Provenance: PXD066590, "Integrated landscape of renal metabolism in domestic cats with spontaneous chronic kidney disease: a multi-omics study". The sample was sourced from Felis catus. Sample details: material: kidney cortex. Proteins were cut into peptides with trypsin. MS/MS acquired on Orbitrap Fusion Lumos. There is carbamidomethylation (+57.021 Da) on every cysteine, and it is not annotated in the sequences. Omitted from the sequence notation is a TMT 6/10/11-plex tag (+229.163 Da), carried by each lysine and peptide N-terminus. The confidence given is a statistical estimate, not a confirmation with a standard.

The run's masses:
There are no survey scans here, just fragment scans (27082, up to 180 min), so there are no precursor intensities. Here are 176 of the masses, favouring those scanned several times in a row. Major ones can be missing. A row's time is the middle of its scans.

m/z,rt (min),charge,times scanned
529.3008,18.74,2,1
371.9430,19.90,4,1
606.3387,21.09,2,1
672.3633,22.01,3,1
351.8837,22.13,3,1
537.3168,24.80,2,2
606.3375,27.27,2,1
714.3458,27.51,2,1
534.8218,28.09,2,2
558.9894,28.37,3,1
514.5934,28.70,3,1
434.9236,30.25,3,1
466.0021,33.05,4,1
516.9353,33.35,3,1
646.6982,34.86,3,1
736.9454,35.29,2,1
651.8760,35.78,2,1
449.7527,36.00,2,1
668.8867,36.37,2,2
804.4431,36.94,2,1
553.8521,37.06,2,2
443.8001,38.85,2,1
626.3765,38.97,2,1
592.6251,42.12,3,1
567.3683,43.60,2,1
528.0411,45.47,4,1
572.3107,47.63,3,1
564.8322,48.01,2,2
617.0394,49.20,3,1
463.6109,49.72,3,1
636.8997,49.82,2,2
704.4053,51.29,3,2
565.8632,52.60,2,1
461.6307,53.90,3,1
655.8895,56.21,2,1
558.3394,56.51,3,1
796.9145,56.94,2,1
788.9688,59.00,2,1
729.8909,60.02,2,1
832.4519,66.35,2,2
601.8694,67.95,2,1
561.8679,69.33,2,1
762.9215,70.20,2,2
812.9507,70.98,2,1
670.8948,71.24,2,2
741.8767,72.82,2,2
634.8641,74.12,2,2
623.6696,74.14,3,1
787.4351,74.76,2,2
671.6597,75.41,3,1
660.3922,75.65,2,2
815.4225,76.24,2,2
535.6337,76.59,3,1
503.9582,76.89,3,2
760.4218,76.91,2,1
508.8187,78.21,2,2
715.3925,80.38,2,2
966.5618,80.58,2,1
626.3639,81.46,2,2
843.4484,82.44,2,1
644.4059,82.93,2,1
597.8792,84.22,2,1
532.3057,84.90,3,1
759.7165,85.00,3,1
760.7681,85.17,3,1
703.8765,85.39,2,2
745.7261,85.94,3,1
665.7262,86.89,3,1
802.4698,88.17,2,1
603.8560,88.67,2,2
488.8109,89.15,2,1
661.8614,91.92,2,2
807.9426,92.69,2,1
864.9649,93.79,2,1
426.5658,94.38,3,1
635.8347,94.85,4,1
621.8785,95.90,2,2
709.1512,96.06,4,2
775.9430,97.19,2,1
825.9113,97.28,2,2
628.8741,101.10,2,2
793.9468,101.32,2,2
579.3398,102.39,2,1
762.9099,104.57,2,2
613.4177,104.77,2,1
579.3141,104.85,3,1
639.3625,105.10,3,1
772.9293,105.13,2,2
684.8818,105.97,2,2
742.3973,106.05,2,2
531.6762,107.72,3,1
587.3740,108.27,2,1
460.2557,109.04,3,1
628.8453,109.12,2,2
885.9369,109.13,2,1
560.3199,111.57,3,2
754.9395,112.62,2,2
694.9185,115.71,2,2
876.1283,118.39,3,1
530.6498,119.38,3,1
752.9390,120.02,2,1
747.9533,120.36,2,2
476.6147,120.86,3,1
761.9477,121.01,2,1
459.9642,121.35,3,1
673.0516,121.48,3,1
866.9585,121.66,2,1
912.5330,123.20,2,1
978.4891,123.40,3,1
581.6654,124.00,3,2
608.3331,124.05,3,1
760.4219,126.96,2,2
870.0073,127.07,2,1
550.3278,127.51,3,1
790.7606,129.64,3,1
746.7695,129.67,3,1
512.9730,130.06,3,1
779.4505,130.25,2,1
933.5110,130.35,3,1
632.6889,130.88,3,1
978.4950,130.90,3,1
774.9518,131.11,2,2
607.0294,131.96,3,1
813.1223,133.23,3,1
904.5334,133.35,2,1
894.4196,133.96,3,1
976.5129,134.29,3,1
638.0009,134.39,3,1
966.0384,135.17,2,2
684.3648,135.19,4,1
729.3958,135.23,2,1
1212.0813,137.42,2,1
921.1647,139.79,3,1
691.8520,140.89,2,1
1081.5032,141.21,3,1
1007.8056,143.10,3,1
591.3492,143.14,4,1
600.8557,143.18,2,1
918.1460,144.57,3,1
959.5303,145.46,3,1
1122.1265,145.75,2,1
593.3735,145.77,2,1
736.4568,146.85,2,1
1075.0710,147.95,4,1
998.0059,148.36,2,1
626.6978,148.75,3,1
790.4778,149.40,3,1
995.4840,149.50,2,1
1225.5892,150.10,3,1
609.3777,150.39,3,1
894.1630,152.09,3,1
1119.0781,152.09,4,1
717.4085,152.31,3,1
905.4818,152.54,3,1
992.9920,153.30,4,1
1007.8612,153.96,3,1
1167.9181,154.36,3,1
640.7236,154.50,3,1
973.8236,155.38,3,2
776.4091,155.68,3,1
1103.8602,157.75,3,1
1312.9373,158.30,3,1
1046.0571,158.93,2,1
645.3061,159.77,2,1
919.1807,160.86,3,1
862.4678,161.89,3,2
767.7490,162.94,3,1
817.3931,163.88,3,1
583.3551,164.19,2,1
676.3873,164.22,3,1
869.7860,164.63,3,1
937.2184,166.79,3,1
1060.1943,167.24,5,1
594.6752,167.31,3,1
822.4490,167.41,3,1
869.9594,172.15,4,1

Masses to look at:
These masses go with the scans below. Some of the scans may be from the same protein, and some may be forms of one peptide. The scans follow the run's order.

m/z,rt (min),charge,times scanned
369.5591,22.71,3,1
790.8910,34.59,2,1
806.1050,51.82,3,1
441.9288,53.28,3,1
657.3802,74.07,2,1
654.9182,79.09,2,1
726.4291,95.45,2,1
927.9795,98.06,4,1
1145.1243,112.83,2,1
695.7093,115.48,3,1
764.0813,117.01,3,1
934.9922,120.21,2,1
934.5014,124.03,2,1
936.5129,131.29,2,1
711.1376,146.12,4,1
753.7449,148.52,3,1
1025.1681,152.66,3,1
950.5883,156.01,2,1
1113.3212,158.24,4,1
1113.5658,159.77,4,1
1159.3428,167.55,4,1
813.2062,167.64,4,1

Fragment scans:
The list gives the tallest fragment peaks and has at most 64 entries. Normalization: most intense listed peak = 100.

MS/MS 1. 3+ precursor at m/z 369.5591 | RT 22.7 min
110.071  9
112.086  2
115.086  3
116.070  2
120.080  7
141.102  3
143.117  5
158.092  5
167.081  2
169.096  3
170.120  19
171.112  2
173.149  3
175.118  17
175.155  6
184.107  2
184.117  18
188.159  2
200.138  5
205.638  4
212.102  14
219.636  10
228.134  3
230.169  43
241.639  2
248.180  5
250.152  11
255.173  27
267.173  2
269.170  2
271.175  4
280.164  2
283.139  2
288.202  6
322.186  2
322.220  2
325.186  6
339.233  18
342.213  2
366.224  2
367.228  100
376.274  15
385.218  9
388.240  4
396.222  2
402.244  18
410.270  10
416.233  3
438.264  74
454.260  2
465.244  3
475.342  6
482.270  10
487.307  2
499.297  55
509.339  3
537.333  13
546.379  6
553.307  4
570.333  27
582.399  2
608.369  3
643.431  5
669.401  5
Peak annotations:
175.118: y1 +R
288.202: y2 +L
402.244: y3 +N
499.297: y4 +P
250.152: y4++
570.333: y5 +A
669.401: y6 +V
367.228: b1 +H
184.117: b1++
438.264: b2 +A
219.636: b2++
537.333: b3 +V
269.170: b3++
608.369: b4 +A
158.092: y1-NH3
271.175: y2-NH3
385.218: y3-NH3
482.270: y4-NH3
241.639: y4-NH3++
553.307: y5-NH3
339.233: a1
410.270: a2
509.339: a3
141.102: int(AP-CO)
143.117: int(AV-CO)
169.096: int(AP)
171.112: int(AV)
184.107: int(PN-CO)
200.138: int(NL-CO)
212.102: int(PN)
228.134: int(NL)
283.139: int(APN)
325.186: int(PNL)
396.222: int(APNL)
110.071: imm. H
112.086: imm. R-NH3
230.169: whole tag
Peptide: HAVAPNLR
Probability correct: 0.99
From: BD-FAE-like domain-containing protein (AFMID, A0ABI7ZWC9)

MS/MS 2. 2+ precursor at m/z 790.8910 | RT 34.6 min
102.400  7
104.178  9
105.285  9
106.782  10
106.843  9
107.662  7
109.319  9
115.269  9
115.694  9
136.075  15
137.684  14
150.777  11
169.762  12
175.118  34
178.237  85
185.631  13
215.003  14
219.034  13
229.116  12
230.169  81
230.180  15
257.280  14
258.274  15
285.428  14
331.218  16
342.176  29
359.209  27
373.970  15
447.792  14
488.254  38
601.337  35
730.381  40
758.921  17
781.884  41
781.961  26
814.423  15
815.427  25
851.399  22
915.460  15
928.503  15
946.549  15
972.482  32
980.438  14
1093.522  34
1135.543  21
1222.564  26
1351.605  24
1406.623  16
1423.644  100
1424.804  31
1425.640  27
Peak annotations:
175.118: y1 +R
851.399: y7
980.438: y8 +E
1093.522: y9 +L
359.209: b1 +E
488.254: b2 +E
601.337: b3 +L
730.381: b4 +E
972.482: b6 +NQ
1135.543: b7 +Y
1222.564: b8 +S
342.176: y3-NH3
331.218: a1
781.884: precursor-H2O++
136.075: imm. Y
230.169: whole tag
Peptide: EELENQYSPSR
Probability correct: 0.99
From: BD-FAE-like domain-containing protein (AFMID, A0ABI7ZWC9)

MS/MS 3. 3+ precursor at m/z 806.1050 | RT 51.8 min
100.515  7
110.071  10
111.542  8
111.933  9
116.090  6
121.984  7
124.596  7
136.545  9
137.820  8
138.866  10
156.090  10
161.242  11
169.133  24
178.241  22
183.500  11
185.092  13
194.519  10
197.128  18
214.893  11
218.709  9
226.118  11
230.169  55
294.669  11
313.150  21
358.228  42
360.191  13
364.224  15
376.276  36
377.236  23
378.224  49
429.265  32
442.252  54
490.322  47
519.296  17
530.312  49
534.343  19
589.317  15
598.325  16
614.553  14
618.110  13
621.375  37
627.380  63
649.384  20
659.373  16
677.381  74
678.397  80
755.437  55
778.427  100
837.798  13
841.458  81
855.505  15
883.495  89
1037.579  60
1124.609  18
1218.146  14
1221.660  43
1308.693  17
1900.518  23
Peak annotations:
376.276: y1 +K
534.343: y3 +SA
621.375: y4 +S
678.397: y5 +G
841.458: y6 +Y
1037.579: y8 +PV
519.296: y8++
1124.609: y9 +S
1221.660: y10 +P
1308.693: y11 +S
377.236: b1 +F
490.322: b2 +I
627.380: b3 +H
755.437: b4 +Q
378.224: b4++
883.495: b5 +Q
442.252: b5++
598.325: b8++ +PQS
589.317: b8-H2O++
855.505: a5
169.133: int(PV-CO)
185.092: int(SP)
197.128: int(PV)
226.118: int(QP)
313.150: int(PQS)
360.191: int(PVY)
110.071: imm. H
230.169: whole tag
Peptide: FIHQQPQSPSPVYGSSAK
Probability correct: 0.99
From: Paxillin (PXN, A0ABI7ZX44)

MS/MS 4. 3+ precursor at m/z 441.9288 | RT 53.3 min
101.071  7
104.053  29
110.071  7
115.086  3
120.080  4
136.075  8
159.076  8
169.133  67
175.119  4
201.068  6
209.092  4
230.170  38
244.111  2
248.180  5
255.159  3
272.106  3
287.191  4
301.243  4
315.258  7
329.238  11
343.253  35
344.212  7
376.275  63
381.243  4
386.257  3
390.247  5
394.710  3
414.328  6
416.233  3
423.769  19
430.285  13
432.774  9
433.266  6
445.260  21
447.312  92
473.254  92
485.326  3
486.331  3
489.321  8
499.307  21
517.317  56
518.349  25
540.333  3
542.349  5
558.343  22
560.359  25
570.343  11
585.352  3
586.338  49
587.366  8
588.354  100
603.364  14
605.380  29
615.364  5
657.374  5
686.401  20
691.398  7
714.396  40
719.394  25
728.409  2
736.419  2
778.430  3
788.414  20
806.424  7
Peak annotations:
376.275: y1 +K
447.312: y2 +A
518.349: y3 +A
605.380: y4 +S
736.419: y5 +M
343.253: b1 +L
430.285: b2 +S
517.317: b3 +S
588.354: b4 +A
719.394: b5 +M
806.424: b6 +S
587.366: y4-H2O
499.307: b3-H2O
570.343: b4-H2O
788.414: b6-H2O
315.258: a1
489.321: a3
560.359: a4
691.398: a5
778.430: a6
159.076: int(SA)
104.053: imm. M
230.170: whole tag
Peptide: LSSAMSAAK
Probability correct: 0.99
From: Malate dehydrogenase, cytoplasmic (MDH1, Q7YRU4)

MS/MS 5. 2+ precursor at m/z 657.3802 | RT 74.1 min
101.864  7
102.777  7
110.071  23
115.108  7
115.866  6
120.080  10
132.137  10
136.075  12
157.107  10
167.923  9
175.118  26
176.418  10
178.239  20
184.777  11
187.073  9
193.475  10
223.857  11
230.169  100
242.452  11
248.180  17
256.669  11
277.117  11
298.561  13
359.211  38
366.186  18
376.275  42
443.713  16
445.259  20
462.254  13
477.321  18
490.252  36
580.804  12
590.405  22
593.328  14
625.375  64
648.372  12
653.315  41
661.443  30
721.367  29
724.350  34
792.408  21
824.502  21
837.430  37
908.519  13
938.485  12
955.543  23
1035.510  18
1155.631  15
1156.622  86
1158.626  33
Peak annotations:
376.275: y1 +K
477.321: y2 +T
590.405: y3 +L
661.443: y4 +A
824.502: y5 +Y
955.543: y6 +M
359.211: b1 +E
490.252: b2 +M
653.315: b3 +Y
724.350: b4 +A
837.430: b5 +L
938.485: b6 +T
462.254: a2
648.372: precursor-H2O++
136.075: imm. Y
230.169: whole tag
Peptide: EMYALTK
Probability correct: 0.99
From: Dihydroorotate dehydrogenase (quinone), mitochondrial (DHODH, A0ABI7WE79)

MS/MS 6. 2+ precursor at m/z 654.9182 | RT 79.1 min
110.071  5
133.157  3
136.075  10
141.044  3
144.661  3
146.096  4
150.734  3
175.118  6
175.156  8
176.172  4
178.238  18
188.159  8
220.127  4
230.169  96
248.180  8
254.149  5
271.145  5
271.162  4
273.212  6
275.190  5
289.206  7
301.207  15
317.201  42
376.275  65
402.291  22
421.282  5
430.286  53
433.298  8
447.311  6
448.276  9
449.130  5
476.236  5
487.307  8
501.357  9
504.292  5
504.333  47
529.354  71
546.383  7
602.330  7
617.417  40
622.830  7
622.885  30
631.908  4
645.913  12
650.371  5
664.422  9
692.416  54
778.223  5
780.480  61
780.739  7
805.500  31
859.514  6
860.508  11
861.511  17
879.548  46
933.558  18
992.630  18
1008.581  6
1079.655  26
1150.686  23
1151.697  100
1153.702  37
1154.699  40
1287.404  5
Peak annotations:
376.275: y1 +K
504.333: y2 +Q
617.417: y3 +I
780.480: y4 +Y
879.548: y5 +V
992.630: y6 +I
317.201: b1 +S
430.286: b2 +I
529.354: b3 +V
692.416: b4 +Y
805.500: b5 +I
933.558: b6 +Q
487.307: y2-NH3
289.206: a1
402.291: a2
501.357: a3
664.422: a4
645.913: precursor-H2O++
136.075: imm. Y
230.169: whole tag
Peptide: SIVYIQK
Probability correct: 0.99
From: BD-FAE-like domain-containing protein (AFMID, A0ABI7ZWC9)

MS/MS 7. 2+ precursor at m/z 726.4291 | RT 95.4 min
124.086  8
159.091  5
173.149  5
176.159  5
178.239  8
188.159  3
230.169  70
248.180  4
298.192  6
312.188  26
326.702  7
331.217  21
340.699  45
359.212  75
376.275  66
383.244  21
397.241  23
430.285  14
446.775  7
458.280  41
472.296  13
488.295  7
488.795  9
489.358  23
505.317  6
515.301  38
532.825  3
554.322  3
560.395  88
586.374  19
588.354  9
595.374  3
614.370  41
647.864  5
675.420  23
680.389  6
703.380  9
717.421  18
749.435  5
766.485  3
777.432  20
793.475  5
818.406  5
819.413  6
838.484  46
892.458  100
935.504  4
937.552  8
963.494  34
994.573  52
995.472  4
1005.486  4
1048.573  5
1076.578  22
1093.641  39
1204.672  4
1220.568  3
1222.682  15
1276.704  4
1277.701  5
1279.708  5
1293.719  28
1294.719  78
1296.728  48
Peak annotations:
376.275: y1 +K
489.358: y2 +L
560.395: y3 +A
675.420: y4 +D
838.484: y5 +Y
937.552: y6 +V
994.573: y7 +G
1093.641: y8 +V
359.212: b1 +E
458.280: b2 +V
515.301: b3 +G
614.370: b4 +V
777.432: b5 +Y
892.458: b6 +D
963.494: b7 +A
1076.578: b8 +L
331.217: a1
430.285: a2
586.374: a4
749.435: a5
935.504: a7
717.421: precursor-H2O++
230.169: whole tag
Peptide: EVGVYDALK
Probability correct: 0.99
From: Malate dehydrogenase, cytoplasmic (MDH1, Q7YRU4)

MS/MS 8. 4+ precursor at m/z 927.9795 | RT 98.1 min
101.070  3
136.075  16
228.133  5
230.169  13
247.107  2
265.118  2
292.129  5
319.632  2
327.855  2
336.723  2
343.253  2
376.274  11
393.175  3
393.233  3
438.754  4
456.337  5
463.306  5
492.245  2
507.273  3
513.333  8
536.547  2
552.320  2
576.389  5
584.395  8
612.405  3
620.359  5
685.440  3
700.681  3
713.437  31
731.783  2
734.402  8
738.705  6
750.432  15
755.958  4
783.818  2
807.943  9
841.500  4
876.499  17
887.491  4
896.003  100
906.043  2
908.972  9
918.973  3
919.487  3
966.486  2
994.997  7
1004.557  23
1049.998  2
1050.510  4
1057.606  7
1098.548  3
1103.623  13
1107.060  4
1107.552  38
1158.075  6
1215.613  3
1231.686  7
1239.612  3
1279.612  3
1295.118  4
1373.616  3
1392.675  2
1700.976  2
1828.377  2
Peak annotations: nothing assigned
Peptide: not identified

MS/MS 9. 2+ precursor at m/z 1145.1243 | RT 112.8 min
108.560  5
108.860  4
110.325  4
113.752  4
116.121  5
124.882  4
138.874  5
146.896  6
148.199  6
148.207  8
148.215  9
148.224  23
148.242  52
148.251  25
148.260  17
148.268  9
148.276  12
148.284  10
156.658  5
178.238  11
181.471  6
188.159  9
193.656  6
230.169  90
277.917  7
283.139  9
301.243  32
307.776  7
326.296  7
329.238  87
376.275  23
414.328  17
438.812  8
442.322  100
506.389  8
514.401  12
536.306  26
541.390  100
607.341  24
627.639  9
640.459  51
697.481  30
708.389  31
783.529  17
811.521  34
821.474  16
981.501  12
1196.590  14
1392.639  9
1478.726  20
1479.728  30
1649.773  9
Peak annotations:
376.275: y1 +K
536.306: y2 +C
607.341: y3 +A
708.389: y4 +T
821.474: y5 +L
981.501: y6 +C
1196.590: y8 +TN
1478.726: y11 +PAN
329.238: b1 +V
442.322: b2 +I
541.390: b3 +V
640.459: b4 +V
697.481: b5 +G
811.521: b6 +N
301.243: a1
414.328: a2
783.529: a6
283.139: int(NPA)
230.169: whole tag
1479.728: y11 13C
Peptide: VIVVGNPANTNCLTACK
Probability correct: 0.99
From: Malate dehydrogenase, cytoplasmic (MDH1, Q7YRU4)

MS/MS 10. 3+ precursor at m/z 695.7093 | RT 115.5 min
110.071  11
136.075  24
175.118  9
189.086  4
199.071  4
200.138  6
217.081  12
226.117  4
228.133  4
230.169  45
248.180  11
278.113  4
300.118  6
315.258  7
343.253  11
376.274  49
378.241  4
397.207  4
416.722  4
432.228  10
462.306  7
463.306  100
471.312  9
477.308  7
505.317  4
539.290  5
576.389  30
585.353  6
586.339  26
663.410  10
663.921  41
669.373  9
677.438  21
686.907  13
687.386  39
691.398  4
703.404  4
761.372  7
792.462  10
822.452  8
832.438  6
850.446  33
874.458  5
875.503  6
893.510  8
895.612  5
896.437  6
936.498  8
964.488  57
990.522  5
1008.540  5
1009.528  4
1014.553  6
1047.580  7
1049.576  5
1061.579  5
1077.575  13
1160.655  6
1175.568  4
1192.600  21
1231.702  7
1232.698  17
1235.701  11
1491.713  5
Peak annotations:
376.274: y1 +K
463.306: y2 +S
576.389: y3 +I
677.438: y4 +T
792.462: y5 +D
893.510: y6 +T
1008.540: y7 +D
343.253: b1 +L
471.312: b2 +Q
586.339: b3 +D
687.386: b4 +T
850.446: b5 +Y
964.488: b6 +N
1077.575: b7 +L
1192.600: b8 +D
875.503: y6-H2O
990.522: y7-H2O
669.373: b4-H2O
832.438: b5-H2O
1175.568: b8-NH3
1491.713: b11-H2O
315.258: a1
822.452: a5
936.498: a6
1049.576: a7
189.086: int(DT-CO)
199.071: int(DT-H2O)
200.138: int(NL-CO)
217.081: int(DT)
228.133: int(NL)
278.113: int(YN)
136.075: imm. Y
230.169: whole tag
Peptide: LQDTYNLDTDTISK
Probability correct: 0.99
From: Prolyl 4-hydroxylase subunit alpha-1 (P4HA1, A0ABI7YME2)

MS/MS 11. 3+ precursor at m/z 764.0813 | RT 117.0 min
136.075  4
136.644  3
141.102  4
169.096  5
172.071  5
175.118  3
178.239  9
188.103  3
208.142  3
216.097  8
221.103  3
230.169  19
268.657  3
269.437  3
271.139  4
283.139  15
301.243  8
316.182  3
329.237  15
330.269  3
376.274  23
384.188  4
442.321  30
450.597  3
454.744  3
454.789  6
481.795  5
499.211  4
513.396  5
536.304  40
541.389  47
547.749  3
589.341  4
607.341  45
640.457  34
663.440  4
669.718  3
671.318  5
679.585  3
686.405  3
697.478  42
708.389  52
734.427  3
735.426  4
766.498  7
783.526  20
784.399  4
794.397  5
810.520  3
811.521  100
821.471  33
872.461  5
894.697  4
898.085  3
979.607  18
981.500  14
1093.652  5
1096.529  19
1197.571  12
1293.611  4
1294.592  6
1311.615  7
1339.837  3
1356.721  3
Relative to scan 9, the neutral mass is about 0.99 Da heavier. The peaks in common include scan 9's b5, b6, y1, y2, y3, y4, y5 and y6. Moved by the same mass: that scan's y8 to 1197.571.
Peak annotations:
376.274: y1 +K
536.304: y2 +C
268.657: y2++
607.341: y3 +A
708.389: y4 +T
821.471: y5 +L
981.500: y6 +C
1096.529: y7 +N(deam)
1197.571: y8 +T
1311.615: y9 +N
329.237: b1 +V
442.321: b2 +I
541.389: b3 +V
640.457: b4 +V
697.478: b5 +G
811.521: b6 +N
979.607: b8 +PA
1093.652: b9 +N
1293.611: y9-H2O
1294.592: y9-NH3
301.243: a1
513.396: a3
783.526: a6
141.102: int(PA-CO)
169.096: int(PA)
172.071: int(GN)
188.103: int(NT-CO)
216.097: int(NT)
271.139: int(VGN)
283.139: int(NPA)
384.188: int(PANT)
499.211: int(PANTN(deam))
230.169: whole tag
Peptide: VIVVGNPANTN(deam)CLTACK
Probability correct: 0.99
From: Malate dehydrogenase, cytoplasmic (MDH1, Q7YRU4)

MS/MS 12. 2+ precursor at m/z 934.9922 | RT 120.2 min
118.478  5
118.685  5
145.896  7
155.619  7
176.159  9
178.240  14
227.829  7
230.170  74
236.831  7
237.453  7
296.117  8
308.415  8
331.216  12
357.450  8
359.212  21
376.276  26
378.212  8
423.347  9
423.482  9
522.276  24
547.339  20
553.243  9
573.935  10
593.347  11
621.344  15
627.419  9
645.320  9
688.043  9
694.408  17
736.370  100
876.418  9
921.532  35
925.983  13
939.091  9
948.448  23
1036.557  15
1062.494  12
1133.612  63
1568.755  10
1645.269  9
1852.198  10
Peak annotations:
376.276: y1 +K
547.339: y3 +GN
694.408: y4 +F
921.532: y6 +NI
1036.557: y7 +N(deam)
1133.612: y8 +P
359.212: b1 +E
522.276: b2 +Y
621.344: b3 +V
736.370: b4 +D
948.448: b6 +PN(deam)
1062.494: b7 +N
331.216: a1
593.347: a3
925.983: precursor-H2O++
230.170: whole tag
Peptide: EYVDPN(deam)NIFGNK
Probability correct: 0.99
From: Alkylglycerone-phosphate synthase (AGPS, A0ABI7ZJI6)

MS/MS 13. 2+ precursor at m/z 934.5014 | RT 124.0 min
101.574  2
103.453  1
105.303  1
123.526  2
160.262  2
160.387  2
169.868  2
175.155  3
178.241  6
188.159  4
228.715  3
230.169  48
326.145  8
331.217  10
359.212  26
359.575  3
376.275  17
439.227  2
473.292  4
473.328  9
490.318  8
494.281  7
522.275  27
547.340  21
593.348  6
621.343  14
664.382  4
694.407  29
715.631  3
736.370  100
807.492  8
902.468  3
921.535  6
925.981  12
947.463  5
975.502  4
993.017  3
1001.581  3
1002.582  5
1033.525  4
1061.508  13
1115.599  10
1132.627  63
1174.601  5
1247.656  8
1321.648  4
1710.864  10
Against scan 12, this peptide measures about 0.98 Da lighter. Shared peaks include that scan's b1, b2, b3, b4, y1, y3, y4 and y6. Moved by the same mass: that scan's b6 to 947.463, b7 to 1061.508, y8 to 1132.627.
Peak annotations:
376.275: y1 +K
490.318: y2 +N
547.340: y3 +G
694.407: y4 +F
807.492: y5 +I
921.535: y6 +N
1132.627: y8 +PN
1247.656: y9 +D
359.212: b1 +E
522.275: b2 +Y
621.343: b3 +V
736.370: b4 +D
947.463: b6 +PN
1061.508: b7 +N
1174.601: b8 +I
473.292: y2-NH3
1115.599: y8-NH3
331.217: a1
494.281: a2
593.348: a3
925.981: precursor-NH3++
326.145: int(PNN)
439.227: int(PNNI)
230.169: whole tag
Peptide: EYVDPNNIFGNK
Probability correct: 0.99
From: Alkylglycerone-phosphate synthase (AGPS, A0ABI7ZJI6)

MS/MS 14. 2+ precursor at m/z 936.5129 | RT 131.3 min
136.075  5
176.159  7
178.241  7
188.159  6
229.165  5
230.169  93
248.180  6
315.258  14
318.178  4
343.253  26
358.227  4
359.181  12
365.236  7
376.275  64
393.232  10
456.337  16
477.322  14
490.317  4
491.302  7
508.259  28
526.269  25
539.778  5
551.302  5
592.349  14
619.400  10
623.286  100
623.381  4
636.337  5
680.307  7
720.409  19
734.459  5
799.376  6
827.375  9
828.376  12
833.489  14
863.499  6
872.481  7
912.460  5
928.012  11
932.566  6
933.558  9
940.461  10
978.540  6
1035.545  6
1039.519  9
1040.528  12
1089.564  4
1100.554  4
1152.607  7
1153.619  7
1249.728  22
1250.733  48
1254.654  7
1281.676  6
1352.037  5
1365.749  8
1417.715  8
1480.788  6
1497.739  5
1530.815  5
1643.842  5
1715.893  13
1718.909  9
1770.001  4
Peak annotations:
376.275: y1 +K
491.302: y2 +D
592.349: y3 +T
720.409: y4 +Q
833.489: y5 +I
932.566: y6 +V
1249.728: y9 +GFI
393.232: b1 +Y
508.259: b2 +D
623.286: b3 +N(deam)
680.307: b4 +G
827.375: b5 +F
940.461: b6 +I
1039.519: b7 +V
1152.607: b8 +I
365.236: a1
799.376: a5
912.460: a6
318.178: int(GFI)
136.075: imm. Y
230.169: whole tag
1153.619: b8 13C
Peptide: YDN(deam)GFIVIQTDK
Probability correct: 0.99
From: Anaphylatoxin-like domain-containing protein (A0ABI7X0R5)

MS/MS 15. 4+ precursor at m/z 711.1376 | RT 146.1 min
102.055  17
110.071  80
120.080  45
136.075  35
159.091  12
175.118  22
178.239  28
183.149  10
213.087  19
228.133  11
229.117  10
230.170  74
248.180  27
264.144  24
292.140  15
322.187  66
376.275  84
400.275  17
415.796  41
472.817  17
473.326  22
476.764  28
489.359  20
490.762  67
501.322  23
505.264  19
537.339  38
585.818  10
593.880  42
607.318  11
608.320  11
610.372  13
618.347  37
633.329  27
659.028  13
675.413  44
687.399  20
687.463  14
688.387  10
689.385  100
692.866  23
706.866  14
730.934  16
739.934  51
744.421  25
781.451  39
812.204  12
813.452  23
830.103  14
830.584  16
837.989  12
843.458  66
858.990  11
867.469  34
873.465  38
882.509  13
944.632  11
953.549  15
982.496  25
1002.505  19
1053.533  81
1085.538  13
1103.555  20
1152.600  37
Peak annotations:
376.275: y1 +K
830.584: y3 +PK
415.796: y3++
944.632: y4 +N
472.817: y4++
537.339: y5++ +E
593.880: y6++ +L
675.413: y7++ +Y
739.934: y8++ +E
813.452: y9++ +M(ox)
400.275: b2 +GI
501.322: b3 +T
687.399: b4 +W
744.421: b5 +G
873.465: b6 +E
1002.505: b7 +E
1103.555: b8 +T
730.934: y8-H2O++
781.451: y9-CH4SO++
1085.538: b8-H2O
473.326: a3
102.055: imm. E
136.075: imm. Y
159.091: imm. W
230.170: whole tag
Peptide: GITWGEETLM(ox)EYLENPKK
Probability correct: 0.99
From: Cytochrome c domain-containing protein (CYCS, M3X7H4)

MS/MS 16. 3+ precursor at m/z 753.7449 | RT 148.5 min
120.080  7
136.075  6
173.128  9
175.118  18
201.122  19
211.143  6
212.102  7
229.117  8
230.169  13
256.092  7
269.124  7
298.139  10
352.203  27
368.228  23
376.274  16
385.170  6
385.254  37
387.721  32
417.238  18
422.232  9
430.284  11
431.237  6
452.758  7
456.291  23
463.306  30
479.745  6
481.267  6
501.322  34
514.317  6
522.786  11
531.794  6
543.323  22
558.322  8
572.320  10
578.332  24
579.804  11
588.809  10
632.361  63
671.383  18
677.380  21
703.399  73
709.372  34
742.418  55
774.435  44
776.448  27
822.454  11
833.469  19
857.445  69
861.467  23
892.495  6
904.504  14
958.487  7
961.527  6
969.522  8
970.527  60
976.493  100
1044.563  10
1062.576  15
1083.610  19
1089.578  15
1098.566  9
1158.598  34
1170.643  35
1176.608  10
Peak annotations:
376.274: y1 +K
463.306: y2 +S
578.332: y3 +D
709.372: y4 +M
822.454: y5 +I
969.522: y6 +F
1098.566: y7 +E
514.317: b3 +AVN
677.380: b4 +Y
776.448: b5 +V
833.469: b6 +G
904.504: b7 +A
961.527: b8 +G
1062.576: b9 +T
1044.563: b9-H2O
120.080: imm. F
136.075: imm. Y
230.169: whole tag
Peptide: AVNYVGAGTVEFIMDSK
Probability correct: 0.99
From: Methylcrotonoyl-CoA carboxylase 1 (MCCC1, A0ABI7YYC7)

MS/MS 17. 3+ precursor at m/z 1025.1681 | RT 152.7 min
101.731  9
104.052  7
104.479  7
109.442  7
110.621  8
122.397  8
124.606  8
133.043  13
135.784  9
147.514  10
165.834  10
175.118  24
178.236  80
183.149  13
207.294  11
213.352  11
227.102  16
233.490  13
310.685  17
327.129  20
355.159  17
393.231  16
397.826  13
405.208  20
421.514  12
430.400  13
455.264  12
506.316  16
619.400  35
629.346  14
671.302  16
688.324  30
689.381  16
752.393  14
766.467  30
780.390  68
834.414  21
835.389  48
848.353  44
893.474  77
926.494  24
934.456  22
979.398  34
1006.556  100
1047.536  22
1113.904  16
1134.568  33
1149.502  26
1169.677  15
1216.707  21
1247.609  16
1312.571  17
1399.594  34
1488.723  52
Peak annotations:
175.118: y1 +R
405.208: y3 +ET
688.324: y6 +PAD
848.353: y7 +C
979.398: y8 +M
1149.502: y10 +GL
1312.571: y11 +Y
1399.594: y12 +S
393.231: b1 +Y
780.390: b4 +NLC
893.474: b5 +I
1006.556: b6 +I
671.302: y6-NH3
752.393: a4
104.052: imm. M
133.043: imm. C(cam)
Peptide: YNLCIIPIGGGTSVSYGLMCPADETR
Probability correct: 0.98
From: Alkylglycerone-phosphate synthase (AGPS, A0ABI7ZJI6)

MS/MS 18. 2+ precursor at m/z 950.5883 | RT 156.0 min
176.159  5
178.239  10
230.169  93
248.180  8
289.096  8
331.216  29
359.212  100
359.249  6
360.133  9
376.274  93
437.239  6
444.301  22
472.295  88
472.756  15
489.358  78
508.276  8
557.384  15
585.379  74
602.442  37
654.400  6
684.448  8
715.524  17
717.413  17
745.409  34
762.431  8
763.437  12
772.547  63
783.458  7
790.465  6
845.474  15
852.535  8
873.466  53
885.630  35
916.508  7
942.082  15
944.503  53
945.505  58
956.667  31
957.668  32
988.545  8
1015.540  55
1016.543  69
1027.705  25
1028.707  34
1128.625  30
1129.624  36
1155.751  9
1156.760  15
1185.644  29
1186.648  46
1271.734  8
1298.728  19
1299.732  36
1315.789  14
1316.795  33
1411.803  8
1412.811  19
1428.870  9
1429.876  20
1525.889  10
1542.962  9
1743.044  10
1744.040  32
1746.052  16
Peak annotations:
376.274: y1 +K
489.358: y2 +L
602.442: y3 +I
715.524: y4 +L
772.547: y5 +G
885.630: y6 +L
956.667: y7 +A
1027.705: y8 +A
1155.751: y9 +Q
1315.789: y10 +C
1428.870: y11 +L
359.212: b1 +E
472.295: b2 +L
585.379: b3 +L
745.409: b4 +C
873.466: b5 +Q
944.503: b6 +A
1015.540: b7 +A
1128.625: b8 +L
1185.644: b9 +G
1298.728: b10 +L
1411.803: b11 +I
359.249: y1-NH3
331.216: a1
444.301: a2
557.384: a3
717.413: a4
845.474: a5
916.508: a6
289.096: int(CQ)
360.133: int(CQA)
230.169: whole tag
945.505: b6 13C
957.668: y7 13C
1016.543: b7 13C
1129.624: b8 13C
Peptide: ELLCQAALGLILK
Probability correct: 0.99
From: Methylcrotonoyl-CoA carboxylase 1 (MCCC1, A0ABI7YYC7)

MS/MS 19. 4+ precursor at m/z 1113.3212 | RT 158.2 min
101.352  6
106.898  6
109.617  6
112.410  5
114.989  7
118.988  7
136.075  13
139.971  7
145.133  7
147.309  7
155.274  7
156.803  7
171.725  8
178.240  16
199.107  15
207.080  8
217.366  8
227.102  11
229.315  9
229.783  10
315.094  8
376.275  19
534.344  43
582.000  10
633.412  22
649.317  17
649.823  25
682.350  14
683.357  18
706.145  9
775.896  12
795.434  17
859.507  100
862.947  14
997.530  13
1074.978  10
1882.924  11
Peak annotations:
376.275: y1 +K
534.344: y3 +GT
633.412: y4 +V
859.507: y6 +PE
682.350: b3 +HEW
795.434: b4 +I
997.530: b6 +TT
649.317: b9++ +ENG
862.947: b14++
775.896: b12-H2O++
199.107: int(PE-CO)
227.102: int(PE)
136.075: imm. Y
649.823: b9++ 13C
Peptide: HEWITTENGIGTVGISNFAQEALGDVVYCSLPEVGTK
Probability correct: 0.90
From: Glycine cleavage system H protein (GCSH, A0ABI7WT39)

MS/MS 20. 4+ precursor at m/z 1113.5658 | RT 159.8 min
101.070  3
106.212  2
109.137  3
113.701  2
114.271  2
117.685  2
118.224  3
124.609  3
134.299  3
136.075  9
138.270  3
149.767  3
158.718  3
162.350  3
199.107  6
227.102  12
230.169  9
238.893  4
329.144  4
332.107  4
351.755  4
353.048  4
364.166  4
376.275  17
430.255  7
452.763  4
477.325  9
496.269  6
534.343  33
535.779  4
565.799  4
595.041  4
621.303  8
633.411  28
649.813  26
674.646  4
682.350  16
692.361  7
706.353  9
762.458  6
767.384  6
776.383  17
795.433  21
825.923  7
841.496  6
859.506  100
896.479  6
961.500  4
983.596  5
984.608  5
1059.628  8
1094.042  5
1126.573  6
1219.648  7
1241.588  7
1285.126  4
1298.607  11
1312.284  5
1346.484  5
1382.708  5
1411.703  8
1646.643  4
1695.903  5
Compared with scan 19, this peptide measures about 0.98 Da heavier. Recurring here: scan 19's b3, b4, y1, y3, y4 and y6. Shifted by that mass, divided by the ion's charge: scan 19's b9++ to 649.813.
Peak annotations:
376.275: y1 +K
477.325: y2 +T
534.343: y3 +G
633.411: y4 +V
762.458: y5 +E
859.506: y6 +P
430.255: y6++
1059.628: y8 +SL
1219.648: y9 +C
1382.708: y10 +Y
1695.903: y13 +DVV
496.269: b2 +HE
682.350: b3 +W
795.433: b4 +I
896.479: b5 +T
1126.573: b7 +TE
1241.588: b8 +N(deam)
621.303: b8++
1298.607: b9 +G
649.813: b9++
1411.703: b10 +I
706.353: b10++
1094.042: b18++
841.496: y6-H2O
776.383: b12-H2O++
825.923: b13-H2O++
1285.126: b22-NH3++
199.107: int(PE-CO)
227.102: int(PE)
329.144: int(AQE)
101.070: imm. Q
136.075: imm. Y
230.169: whole tag
Peptide: HEWITTEN(deam)GIGTVGISNFAQEALGDVVYCSLPEVGTK
Probability correct: 0.98
From: Glycine cleavage system H protein (GCSH, A0ABI7WT39)

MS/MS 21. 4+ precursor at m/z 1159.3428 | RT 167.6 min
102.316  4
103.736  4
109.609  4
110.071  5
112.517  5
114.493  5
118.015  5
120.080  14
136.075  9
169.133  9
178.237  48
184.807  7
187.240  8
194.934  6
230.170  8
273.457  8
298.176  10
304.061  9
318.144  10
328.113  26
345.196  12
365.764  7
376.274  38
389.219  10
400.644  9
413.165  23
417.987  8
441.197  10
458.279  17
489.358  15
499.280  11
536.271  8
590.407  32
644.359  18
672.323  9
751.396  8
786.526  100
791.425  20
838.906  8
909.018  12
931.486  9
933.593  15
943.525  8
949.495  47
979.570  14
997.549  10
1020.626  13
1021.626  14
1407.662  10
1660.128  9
Peak annotations:
376.274: y1 +K
489.358: y2 +I
590.407: y3 +T
786.526: y5 +PV
933.593: y6 +F
1020.626: y7 +S
345.196: b1 +D
458.279: b2 +I
644.359: b3 +W
791.425: b4 +F
949.495: b6 +GT
931.486: b6-H2O
298.176: int(PVT)
318.144: int(VSM)
328.113: int(PDD)
413.165: int(PEGE)
441.197: int(PDDL)
120.080: imm. F
136.075: imm. Y
230.170: whole tag
1021.626: y7 13C
Peptide: DIWFGTPEGEFVSMGIISDGNPYGVPDDLLYSFPVTIK
Probability correct: 0.90
From: Malate dehydrogenase, cytoplasmic (MDH1, Q7YRU4)

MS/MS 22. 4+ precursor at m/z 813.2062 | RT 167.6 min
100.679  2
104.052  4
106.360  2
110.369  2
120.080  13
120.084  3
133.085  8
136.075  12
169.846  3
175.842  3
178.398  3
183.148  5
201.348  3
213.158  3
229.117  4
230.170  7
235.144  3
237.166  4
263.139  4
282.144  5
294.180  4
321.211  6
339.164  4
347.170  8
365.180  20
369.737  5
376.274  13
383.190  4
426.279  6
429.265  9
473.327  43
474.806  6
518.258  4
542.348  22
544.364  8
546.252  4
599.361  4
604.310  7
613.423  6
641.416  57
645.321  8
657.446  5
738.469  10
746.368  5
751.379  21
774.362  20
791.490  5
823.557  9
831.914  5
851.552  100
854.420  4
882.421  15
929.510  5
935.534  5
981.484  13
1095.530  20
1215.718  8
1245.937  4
Peak annotations:
376.274: y1 +K
473.327: y2 +P
237.166: y2++
544.364: y3 +A
657.446: y4 +I
935.534: y6 +YD
604.310: b4
751.379: b5 +F
882.421: b6 +M
981.484: b7 +V
1095.530: b8 +N
854.420: a6
104.052: imm. M
120.080: imm. F
136.075: imm. Y
230.170: whole tag
Peptide: DTSAFMVNPLTAQGVAVVIVAYDIAPK at M+1
Probability correct: 0.90
From: BD-FAE-like domain-containing protein (AFMID, A0ABI7ZWC9)

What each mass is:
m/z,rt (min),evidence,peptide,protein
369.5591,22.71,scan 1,HAVAPNLR,AFMID
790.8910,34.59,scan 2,EELENQYSPSR,AFMID
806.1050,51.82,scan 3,FIHQQPQSPSPVYGSSAK,PXN
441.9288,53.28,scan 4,LSSAMSAAK,MDH1
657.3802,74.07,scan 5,EMYALTK,DHODH
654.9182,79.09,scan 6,SIVYIQK,AFMID
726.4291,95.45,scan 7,EVGVYDALK,MDH1
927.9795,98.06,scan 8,unknown,-
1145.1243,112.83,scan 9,VIVVGNPANTNCLTACK,MDH1
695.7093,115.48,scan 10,LQDTYNLDTDTISK,P4HA1
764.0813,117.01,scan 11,VIVVGNPANTN(deam)CLTACK,MDH1
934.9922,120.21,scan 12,EYVDPN(deam)NIFGNK,AGPS
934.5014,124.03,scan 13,EYVDPNNIFGNK,AGPS
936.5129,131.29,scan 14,YDN(deam)GFIVIQTDK,Anaphylatoxin-like domain-containing protein (A0ABI7X0R5)
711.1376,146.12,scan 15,GITWGEETLM(ox)EYLENPKK,CYCS
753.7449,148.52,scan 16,AVNYVGAGTVEFIMDSK,MCCC1
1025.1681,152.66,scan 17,YNLCIIPIGGGTSVSYGLMCPADETR,AGPS
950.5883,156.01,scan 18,ELLCQAALGLILK,MCCC1
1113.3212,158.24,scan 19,HEWITTENGIGTVGISNFAQEALGDVVYCSLPEVGTK,GCSH
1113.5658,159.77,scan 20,HEWITTEN(deam)GIGTVGISNFAQEALGDVVYCSLPEVGTK,GCSH
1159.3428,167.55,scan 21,DIWFGTPEGEFVSMGIISDGNPYGVPDDLLYSFPVTIK,MDH1
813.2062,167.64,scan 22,DTSAFMVNPLTAQGVAVVIVAYDIAPK at M+1,AFMID

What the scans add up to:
- Scans 1, 2, 6 and 22: 4 peptides of BD-FAE-like domain-containing protein (AFMID, A0ABI7ZWC9). These scans cover residues 20-30, 104-130, 143-149 and 180-187 of its 343 residues.
- Scans 4, 7, 9, 11 and 21: 4 peptides of Malate dehydrogenase, cytoplasmic (MDH1, Q7YRU4). These scans cover residues 126-142, 206-214, 240-248 and 256-293 of its 334 residues.
- Scans 12, 13 and 17: 2 peptides of Alkylglycerone-phosphate synthase (AGPS, A0ABI7ZJI6). These scans cover residues 285-310 and 701-712 of its 715 residues.
- Scans 16 and 18: 2 peptides of Methylcrotonoyl-CoA carboxylase 1 (MCCC1, A0ABI7YYC7). These scans cover residues 312-328 and 506-518 of its 725 residues.